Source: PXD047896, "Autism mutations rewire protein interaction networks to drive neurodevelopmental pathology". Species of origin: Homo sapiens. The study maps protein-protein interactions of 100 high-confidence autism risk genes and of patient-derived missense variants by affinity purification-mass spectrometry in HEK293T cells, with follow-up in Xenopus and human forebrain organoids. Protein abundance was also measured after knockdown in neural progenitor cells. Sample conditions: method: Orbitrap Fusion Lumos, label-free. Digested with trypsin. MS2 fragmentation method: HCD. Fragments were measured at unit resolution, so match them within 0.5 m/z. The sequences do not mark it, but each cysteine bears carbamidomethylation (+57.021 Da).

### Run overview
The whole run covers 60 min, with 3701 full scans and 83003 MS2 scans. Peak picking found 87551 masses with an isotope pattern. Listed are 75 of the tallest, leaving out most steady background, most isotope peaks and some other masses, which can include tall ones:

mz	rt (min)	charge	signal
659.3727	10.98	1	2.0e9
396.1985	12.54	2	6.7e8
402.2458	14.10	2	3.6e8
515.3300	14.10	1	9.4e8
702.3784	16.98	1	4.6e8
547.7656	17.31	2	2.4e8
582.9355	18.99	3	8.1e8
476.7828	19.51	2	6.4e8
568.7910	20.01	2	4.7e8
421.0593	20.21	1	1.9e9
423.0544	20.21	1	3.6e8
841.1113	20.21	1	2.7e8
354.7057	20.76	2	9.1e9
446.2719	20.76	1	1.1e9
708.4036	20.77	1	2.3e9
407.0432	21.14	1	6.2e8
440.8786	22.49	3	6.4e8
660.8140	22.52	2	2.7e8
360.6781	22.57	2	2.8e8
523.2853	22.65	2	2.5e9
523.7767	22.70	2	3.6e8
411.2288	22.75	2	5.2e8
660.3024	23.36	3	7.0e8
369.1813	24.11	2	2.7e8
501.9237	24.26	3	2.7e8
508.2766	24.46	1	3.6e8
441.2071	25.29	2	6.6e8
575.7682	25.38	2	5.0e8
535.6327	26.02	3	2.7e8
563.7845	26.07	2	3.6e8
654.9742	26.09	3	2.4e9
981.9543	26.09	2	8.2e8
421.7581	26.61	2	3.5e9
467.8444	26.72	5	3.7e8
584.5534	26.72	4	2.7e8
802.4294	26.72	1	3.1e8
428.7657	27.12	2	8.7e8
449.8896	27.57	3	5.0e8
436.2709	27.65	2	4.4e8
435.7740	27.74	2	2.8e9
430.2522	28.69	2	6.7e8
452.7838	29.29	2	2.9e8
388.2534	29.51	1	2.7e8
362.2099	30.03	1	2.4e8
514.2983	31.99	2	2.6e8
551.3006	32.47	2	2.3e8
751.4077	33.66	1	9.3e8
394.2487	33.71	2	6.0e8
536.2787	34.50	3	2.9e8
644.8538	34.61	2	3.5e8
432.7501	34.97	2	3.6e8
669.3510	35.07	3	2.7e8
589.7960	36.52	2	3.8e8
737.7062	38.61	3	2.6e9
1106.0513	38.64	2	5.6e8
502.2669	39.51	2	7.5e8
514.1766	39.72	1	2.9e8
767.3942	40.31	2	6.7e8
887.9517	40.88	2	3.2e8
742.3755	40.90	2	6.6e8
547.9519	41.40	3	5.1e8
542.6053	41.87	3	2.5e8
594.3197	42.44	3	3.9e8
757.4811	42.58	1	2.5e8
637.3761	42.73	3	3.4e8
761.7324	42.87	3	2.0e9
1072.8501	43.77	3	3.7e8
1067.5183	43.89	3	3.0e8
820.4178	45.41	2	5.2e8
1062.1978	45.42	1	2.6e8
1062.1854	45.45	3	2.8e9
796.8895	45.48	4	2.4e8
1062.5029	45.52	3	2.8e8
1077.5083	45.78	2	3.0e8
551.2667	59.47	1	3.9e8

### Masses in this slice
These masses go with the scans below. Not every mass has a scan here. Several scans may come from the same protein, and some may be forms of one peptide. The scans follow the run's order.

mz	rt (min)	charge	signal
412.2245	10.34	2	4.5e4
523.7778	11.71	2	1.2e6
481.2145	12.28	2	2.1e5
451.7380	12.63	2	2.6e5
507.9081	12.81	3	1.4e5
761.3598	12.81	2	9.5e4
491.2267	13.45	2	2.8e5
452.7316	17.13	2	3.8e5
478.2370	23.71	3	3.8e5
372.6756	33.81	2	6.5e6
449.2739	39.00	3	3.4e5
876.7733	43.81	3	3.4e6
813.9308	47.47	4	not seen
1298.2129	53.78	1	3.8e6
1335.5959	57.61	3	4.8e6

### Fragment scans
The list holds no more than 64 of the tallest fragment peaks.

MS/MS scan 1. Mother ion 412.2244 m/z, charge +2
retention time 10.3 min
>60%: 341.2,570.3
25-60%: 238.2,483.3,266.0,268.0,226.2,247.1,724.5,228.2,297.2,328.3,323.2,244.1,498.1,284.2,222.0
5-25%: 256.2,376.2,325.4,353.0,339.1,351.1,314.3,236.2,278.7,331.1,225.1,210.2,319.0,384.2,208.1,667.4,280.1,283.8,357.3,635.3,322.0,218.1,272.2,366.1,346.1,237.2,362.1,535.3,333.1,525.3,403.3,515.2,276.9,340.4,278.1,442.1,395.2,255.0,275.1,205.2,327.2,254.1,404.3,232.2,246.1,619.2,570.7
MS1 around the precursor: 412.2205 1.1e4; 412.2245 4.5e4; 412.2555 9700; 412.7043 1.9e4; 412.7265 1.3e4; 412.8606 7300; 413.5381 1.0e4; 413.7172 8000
Assignment: VGPSHQAK
Reliability: 0.98
Not ruled out: none
Source protein: Arginine-glutamic acid dipeptide repeats protein (RERE, Q9P2R6)
Identified fragments: y2 = 218.1; y3 = 346.1; y4 = 483.3; y5 = 570.3; y6 = 667.4; y7 = 724.5; b3 = 254.1; b4 = 341.2; b3-H2O = 236.2; b4-H2O = 323.2; a3 = 226.2; precursor-H2O++ = 403.3

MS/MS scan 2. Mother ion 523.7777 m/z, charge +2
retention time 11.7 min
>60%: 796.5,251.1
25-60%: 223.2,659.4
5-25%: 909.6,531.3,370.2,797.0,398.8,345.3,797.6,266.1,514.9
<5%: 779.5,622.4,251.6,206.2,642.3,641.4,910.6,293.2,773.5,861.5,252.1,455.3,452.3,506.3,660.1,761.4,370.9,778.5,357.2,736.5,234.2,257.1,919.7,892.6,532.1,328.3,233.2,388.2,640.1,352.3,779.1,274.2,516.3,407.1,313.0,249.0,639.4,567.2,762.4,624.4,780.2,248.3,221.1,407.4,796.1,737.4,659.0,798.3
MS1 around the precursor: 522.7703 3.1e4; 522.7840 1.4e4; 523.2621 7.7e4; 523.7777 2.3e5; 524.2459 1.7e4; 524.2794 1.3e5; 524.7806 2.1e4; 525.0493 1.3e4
Assignment: HIHQNIER
Reliability: 0.98
Not ruled out: none
Source protein: Zinc finger protein 112 (ZNF112, Q9UJU3)
Identified fragments: y4 = 531.3; y4++ = 266.1; y5 = 659.4; y6 = 796.5; y6++ = 398.8; y7 = 909.6; y7++ = 455.3; b2 = 251.1; y5-H2O = 641.4; y5-NH3 = 642.3; y6-NH3 = 779.5; b3-H2O = 370.2; a2 = 223.2; precursor-H2O++ = 514.9; y7 isotope = 910.6

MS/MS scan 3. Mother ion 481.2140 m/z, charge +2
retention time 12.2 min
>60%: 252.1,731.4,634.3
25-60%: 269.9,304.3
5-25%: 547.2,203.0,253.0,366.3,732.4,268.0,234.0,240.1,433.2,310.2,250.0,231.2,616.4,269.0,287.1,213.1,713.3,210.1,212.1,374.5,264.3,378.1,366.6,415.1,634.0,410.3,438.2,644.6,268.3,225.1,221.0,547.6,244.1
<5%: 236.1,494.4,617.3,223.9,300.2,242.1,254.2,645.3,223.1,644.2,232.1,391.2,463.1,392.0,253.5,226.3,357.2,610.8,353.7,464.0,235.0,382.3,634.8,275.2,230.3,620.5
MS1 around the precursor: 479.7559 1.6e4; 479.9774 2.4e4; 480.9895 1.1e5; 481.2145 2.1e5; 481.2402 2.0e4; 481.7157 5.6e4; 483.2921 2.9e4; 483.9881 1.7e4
Assignment: ETPSNEER
Reliability: 0.99
Not ruled out: none
Source protein: Uncharacterized protein KIAA0232 (KIAA0232, Q92628)
Identified fragments: y2 = 304.3; y3 = 433.2; y4 = 547.2; y5 = 634.3; y6 = 731.4; y6++ = 366.3; b2 = 231.2; y2-NH3 = 287.1; y5-H2O = 616.4; b2-H2O = 213.1; b3-H2O = 310.2; a2 = 203.0; a3 = 300.2; y6 isotope = 732.4

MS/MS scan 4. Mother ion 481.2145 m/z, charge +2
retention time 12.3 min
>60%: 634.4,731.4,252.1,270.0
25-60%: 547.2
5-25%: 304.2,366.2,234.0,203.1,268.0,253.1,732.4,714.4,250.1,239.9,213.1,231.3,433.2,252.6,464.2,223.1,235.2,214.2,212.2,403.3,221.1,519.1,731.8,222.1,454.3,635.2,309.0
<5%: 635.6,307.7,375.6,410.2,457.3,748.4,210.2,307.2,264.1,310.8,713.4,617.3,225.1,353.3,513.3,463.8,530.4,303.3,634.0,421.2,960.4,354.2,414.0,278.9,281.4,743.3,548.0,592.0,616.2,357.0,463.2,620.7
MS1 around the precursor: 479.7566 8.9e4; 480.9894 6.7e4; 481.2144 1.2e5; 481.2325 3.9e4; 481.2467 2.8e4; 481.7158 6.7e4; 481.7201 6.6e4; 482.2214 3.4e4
The same precursor as scan 3 and at about the same time. The peaks in common include that scan's b2, y2, y3, y4, y5, y6 and y6++.
Assignment: ETPSNEER
Reliability: 0.99
Not ruled out: none
Source protein: Uncharacterized protein KIAA0232 (KIAA0232, Q92628)
Identified fragments: y2 = 304.2; y3 = 433.2; y4 = 547.2; y5 = 634.4; y6 = 731.4; y6++ = 366.2; b2 = 231.3; y5-NH3 = 617.3; y6-H2O = 713.4; y6-NH3 = 714.4; b2-H2O = 213.1; a2 = 203.1; y4 isotope = 548.0; y5 isotope = 635.2

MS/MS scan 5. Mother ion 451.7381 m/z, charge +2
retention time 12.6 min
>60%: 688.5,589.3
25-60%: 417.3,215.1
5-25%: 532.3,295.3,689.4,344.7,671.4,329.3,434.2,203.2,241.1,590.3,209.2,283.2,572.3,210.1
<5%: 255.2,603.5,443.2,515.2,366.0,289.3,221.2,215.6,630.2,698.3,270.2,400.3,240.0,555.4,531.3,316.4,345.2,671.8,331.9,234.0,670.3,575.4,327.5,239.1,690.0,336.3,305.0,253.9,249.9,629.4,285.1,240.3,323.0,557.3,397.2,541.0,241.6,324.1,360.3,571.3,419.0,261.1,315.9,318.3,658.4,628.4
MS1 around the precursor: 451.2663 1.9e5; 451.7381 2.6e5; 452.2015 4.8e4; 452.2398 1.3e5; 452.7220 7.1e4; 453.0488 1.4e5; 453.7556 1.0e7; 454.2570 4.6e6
Assignment: DVVGDKNR
Reliability: 0.99
Not ruled out: none
Source protein: Superkiller complex protein 3 (SKIC3, Q6PGP7)
Identified fragments: y3 = 417.3; y4 = 532.3; y5 = 589.3; y5++ = 295.3; y6 = 688.5; y6++ = 344.7; b2 = 215.1; y3-NH3 = 400.3; y5-NH3 = 572.3; y6-NH3 = 671.4; y5 isotope = 590.3; y6 isotope = 689.4

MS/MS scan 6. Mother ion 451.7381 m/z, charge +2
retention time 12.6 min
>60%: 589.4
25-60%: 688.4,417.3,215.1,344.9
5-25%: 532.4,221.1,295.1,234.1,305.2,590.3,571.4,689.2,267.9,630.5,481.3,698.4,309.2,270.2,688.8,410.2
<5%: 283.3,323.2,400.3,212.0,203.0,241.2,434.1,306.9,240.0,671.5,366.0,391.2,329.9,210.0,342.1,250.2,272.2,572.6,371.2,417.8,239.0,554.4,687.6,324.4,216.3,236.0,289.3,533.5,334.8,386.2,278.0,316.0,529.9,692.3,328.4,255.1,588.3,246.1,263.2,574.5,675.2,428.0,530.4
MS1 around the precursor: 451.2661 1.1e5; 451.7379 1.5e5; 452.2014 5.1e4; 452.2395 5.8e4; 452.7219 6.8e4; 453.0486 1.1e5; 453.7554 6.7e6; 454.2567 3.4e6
Same precursor as scan 5 and at about the same time. Recurring here: that scan's b2, y3, y4, y5, y5++, y6 and y6++.
Assignment: DVVGDKNR
Reliability: 0.98
Not ruled out: none
Source protein: Superkiller complex protein 3 (SKIC3, Q6PGP7)
Identified fragments: y2 = 289.3; y3 = 417.3; y4 = 532.4; y5 = 589.4; y5++ = 295.1; y6 = 688.4; y6++ = 344.9; b2 = 215.1; b4 = 371.2; y2-NH3 = 272.2; y3-NH3 = 400.3; y4 isotope = 533.5; y5 isotope = 590.3

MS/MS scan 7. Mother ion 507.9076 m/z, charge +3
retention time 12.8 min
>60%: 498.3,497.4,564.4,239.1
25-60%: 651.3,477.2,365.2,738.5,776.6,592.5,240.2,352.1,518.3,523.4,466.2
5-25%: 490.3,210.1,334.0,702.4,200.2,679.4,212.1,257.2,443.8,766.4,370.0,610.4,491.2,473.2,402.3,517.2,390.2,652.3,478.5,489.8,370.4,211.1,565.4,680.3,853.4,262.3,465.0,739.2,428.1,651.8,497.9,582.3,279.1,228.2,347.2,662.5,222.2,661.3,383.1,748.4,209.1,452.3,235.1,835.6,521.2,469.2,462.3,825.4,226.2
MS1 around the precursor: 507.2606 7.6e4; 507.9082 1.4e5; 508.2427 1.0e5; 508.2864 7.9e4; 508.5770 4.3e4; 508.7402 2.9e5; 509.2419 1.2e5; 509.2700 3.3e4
Assignment: NIHTGSSSSSSSGSVK
Reliability: 0.99
Not ruled out: none
Source protein: Uncharacterized protein KIAA0232 (KIAA0232, Q92628)
Identified fragments: y4 = 390.2; y5 = 477.2; y6 = 564.4; y7 = 651.3; y8 = 738.5; y8++ = 370.0; y9 = 825.4; b2 = 228.2; b3 = 365.2; b4 = 466.2; b5++ = 262.3; b6 = 610.4; b3-H2O = 347.2; a2 = 200.2; b5 or b11++ = 523.4; b7-H2O or b15-H2O++ = 679.4; y6 isotope = 565.4

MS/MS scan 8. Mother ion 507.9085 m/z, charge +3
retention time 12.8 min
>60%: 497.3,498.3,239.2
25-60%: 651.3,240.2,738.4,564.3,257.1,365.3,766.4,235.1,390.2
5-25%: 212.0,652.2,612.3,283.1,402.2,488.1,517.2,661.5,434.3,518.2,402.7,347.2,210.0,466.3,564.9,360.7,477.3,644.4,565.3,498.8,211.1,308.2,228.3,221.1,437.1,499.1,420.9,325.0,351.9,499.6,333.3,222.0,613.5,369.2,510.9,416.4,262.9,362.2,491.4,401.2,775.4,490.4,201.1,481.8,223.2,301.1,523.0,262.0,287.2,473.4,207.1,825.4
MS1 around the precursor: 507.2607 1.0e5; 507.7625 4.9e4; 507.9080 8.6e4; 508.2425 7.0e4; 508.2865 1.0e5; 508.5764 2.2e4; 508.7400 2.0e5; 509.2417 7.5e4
Same precursor as scan 7 and at about the same time. Shared peaks include that scan's b4, y4, y5, y6, y7, y8 and y9.
Assignment: NIHTGSSSSSSSGSVK
Reliability: 0.99
Not ruled out: none
Source protein: Uncharacterized protein KIAA0232 (KIAA0232, Q92628)
Identified fragments: y3 = 333.3; y4 = 390.2; y5 = 477.3; y5++ = 239.2; y6 = 564.3; y7 = 651.3; y8 = 738.4; y9 = 825.4; b4 = 466.3; b3-H2O = 347.2; y7 isotope = 652.2

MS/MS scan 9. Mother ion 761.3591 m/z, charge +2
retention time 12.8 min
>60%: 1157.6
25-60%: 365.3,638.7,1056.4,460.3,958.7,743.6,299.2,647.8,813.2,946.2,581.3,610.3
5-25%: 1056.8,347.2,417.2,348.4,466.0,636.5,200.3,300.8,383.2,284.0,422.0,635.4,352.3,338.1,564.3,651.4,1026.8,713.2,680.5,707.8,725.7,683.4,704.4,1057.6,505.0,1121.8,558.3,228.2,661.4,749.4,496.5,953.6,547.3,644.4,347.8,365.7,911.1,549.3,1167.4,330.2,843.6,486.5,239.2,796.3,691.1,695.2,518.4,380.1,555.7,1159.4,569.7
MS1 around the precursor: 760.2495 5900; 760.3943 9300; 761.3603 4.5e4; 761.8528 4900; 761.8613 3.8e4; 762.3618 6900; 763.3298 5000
The same neutral mass as scan 7, at another charge and at about the same time. Shared peaks include scan 7's b2, b3, b6, y6 and y7.
Assignment: NIHTGSSSSSSSGSVK
Reliability: 0.99
Not ruled out: none
Source protein: Uncharacterized protein KIAA0232 (KIAA0232, Q92628)
Identified fragments: y6 = 564.3; y7 = 651.4; y12 = 1056.4; y13 = 1157.6; y15++ = 704.4; b2 = 228.2; b3 = 365.3; b6 = 610.3; b10 = 958.7; y5-NH3 = 460.3; y6-NH3 = 547.3; b3-H2O = 347.2; b7-NH3 = 680.5; a2 = 200.3; b14++ or y14-H2O++ = 638.7

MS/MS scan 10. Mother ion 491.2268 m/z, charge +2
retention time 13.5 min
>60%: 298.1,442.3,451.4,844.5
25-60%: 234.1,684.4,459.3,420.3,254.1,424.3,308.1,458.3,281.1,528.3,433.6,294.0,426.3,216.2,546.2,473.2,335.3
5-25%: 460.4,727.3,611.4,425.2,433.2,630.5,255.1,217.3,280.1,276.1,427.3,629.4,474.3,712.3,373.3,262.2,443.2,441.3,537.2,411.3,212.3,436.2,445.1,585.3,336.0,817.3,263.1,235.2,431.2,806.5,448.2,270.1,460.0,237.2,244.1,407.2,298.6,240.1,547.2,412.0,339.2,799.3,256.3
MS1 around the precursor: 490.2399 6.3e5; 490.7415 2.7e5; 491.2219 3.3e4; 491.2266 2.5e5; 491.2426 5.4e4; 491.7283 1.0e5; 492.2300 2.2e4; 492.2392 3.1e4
Assignment: HCFTTTSK
Reliability: 0.99
Not ruled out: none
Source protein: Arginine-glutamic acid dipeptide repeats protein (RERE, Q9P2R6)
Identified fragments: y2 = 234.1; y3 = 335.3; y4 = 436.2; y5 = 537.2; y6 = 684.4; y7 = 844.5; b2 = 298.1; b3 = 445.1; b4 = 546.2; y2-H2O = 216.2; b2-H2O = 280.1; b4-H2O = 528.3; a2 = 270.1; b4 isotope = 547.2

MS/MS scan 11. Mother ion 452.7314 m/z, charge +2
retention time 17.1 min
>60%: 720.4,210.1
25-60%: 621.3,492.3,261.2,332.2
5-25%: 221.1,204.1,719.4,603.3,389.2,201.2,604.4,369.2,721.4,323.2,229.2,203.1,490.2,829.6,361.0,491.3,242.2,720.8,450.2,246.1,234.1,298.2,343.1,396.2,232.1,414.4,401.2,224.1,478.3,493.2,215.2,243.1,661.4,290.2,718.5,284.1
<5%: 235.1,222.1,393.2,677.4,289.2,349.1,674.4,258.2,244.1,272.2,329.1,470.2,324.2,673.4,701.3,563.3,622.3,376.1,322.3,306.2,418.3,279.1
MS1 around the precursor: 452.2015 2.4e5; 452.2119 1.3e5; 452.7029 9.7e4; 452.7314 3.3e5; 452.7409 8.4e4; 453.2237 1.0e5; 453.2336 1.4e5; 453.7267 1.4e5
Assignment: AIVECAGGK
Reliability: 0.99
Not ruled out: none
Source protein: PAX-interacting protein 1 (PAXIP1, Q6ZW49)
Identified fragments: y2 = 204.1; y3 = 261.2; y4 = 332.2; y5 = 492.3; y6 = 621.3; y7 = 720.4; y7++ = 361.0; b7 = 701.3; y6-H2O = 603.3; a7 = 673.4; y5 isotope = 493.2; y6 isotope = 622.3

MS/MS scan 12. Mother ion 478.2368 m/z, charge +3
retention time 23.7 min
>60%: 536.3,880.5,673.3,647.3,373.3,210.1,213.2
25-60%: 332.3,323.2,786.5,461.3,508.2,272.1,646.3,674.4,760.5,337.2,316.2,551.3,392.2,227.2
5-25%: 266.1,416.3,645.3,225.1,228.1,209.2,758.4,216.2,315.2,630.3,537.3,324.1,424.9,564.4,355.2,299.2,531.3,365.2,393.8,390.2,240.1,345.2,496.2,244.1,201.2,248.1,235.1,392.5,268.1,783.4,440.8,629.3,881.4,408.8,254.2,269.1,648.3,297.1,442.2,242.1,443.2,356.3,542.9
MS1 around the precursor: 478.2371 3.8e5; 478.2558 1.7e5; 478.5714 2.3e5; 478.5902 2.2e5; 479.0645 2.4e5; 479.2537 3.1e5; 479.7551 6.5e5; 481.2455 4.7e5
Assignment: RSEYHLWEGQK
Reliability: 0.99
Not ruled out: none
Source protein: Uncharacterized protein KIAA0232 (KIAA0232, Q92628)
Identified fragments: y3 = 332.3; y4 = 461.3; y5 = 647.3; y6 = 760.5; b3 = 373.3; b4 = 536.3; b5 = 673.3; b5++ = 337.2; b6 = 786.5; b6++ = 393.8; b8++ = 551.3; b2-NH3 = 227.2; b3-H2O = 355.2; a2 = 216.2; a3 = 345.2; b4 isotope = 537.3; y5 isotope = 648.3; b5 isotope = 674.4

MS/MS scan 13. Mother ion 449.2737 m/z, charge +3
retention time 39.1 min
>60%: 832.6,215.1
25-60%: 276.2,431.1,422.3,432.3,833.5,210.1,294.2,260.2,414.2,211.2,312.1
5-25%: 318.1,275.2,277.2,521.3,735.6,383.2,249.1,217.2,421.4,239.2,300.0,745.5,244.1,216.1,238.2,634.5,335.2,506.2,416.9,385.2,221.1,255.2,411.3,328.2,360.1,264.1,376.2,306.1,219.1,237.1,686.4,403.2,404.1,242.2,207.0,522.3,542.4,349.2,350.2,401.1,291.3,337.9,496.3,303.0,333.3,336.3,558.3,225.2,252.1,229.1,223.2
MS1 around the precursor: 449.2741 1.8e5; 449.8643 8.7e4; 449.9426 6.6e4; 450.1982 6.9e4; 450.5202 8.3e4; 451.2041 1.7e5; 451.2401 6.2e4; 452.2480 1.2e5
Assignment: TLGEIPTLVFKK
Reliability: 0.99
Not ruled out: none
Source protein: Uncharacterized protein KIAA0232 (KIAA0232, Q92628)
Identified fragments: y2 = 275.2; y3 = 422.3; y4 = 521.3; y5 = 634.5; y7 = 832.6; y7++ = 416.9; b2 = 215.1; b5-H2O = 496.3; y7 isotope = 833.5

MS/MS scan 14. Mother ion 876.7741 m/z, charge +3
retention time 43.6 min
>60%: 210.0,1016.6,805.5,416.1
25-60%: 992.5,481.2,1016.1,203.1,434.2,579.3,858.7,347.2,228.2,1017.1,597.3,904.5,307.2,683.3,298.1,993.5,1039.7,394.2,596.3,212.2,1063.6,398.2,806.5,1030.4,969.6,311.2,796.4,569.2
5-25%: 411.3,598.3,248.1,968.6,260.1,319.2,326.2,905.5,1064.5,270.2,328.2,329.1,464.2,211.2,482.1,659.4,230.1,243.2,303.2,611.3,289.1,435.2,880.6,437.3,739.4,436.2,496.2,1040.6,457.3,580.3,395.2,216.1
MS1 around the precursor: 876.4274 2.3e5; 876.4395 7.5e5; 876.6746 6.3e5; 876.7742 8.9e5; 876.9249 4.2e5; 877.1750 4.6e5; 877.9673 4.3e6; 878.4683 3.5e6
Assignment: unassigned

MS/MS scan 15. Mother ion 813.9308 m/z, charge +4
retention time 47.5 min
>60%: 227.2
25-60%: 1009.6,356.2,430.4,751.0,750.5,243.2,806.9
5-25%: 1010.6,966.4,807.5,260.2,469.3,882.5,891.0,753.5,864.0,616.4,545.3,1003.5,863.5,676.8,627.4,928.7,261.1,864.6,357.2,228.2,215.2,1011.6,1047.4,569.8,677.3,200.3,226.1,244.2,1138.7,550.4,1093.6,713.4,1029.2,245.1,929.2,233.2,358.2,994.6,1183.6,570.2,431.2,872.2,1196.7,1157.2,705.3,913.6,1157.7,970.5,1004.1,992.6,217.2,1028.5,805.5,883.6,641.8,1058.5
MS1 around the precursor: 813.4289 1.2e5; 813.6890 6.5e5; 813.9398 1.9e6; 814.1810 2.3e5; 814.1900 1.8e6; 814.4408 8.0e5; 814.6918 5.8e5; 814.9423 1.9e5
Assignment: LLELLGHYQESGSVIIFVDKQEHADGLLK isolated at M+1
Reliability: 0.25
Not ruled out: LLELLGHYQ(deam)ESGSVIIFVDKQEHADGLLK (0.10); LLELLGHYQESGSVIIFVDKQ(deam)EHADGLLK (0.10)
Source protein: Probable ATP-dependent RNA helicase DDX46 (DDX46, Q7L014), if the peptide is right
Identified fragments (first sequence): y2 = 260.2; y4 = 430.4; y5 = 545.3; y6 = 616.4; y7 = 753.5; y8 = 882.5; y9 = 1010.6; y10 = 1138.7; y11++ = 627.4; y13++ = 750.5; y14++ = 806.9; y15++ = 863.5; y19++ = 1028.5; y21++ = 1157.2; y23+++ = 872.2; y27+++ = 1009.6; b2 = 227.2; b3 = 356.2; b4 = 469.3; b10 = 1196.7; y2-NH3 = 243.2; y9-H2O = 992.6; b3 isotope = 357.2; y4 isotope = 431.2; y8 isotope = 883.6; y9 isotope = 1011.6

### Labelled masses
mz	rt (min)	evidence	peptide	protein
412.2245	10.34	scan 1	VGPSHQAK	RERE
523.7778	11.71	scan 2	HIHQNIER	ZNF112
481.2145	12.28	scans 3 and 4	ETPSNEER	KIAA0232
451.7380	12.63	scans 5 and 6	DVVGDKNR	SKIC3
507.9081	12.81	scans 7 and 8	NIHTGSSSSSSSGSVK	KIAA0232
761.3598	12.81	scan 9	NIHTGSSSSSSSGSVK	KIAA0232
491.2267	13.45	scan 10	HCFTTTSK	RERE
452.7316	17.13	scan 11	AIVECAGGK	PAXIP1
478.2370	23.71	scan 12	RSEYHLWEGQK	KIAA0232
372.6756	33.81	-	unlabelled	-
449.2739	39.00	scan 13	TLGEIPTLVFKK	KIAA0232
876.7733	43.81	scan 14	unlabelled	-
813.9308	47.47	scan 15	LLELLGHYQESGSVIIFVDKQEHADGLLK isolated at M+1 (only a guess)	DDX46, if the peptide is right
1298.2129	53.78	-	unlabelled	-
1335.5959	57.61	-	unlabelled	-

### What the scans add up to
- Scans 1 and 10: 2 peptides of Arginine-glutamic acid dipeptide repeats protein (RERE, Q9P2R6). These scans cover residues 288-295 and 509-516 of its 1566 residues.
- Scans 3, 4, 7, 8, 9, 12 and 13: 4 peptides of Uncharacterized protein KIAA0232 (KIAA0232, Q92628). These scans cover residues 345-360, 773-784, 880-890 and 1323-1330 of its 1395 residues.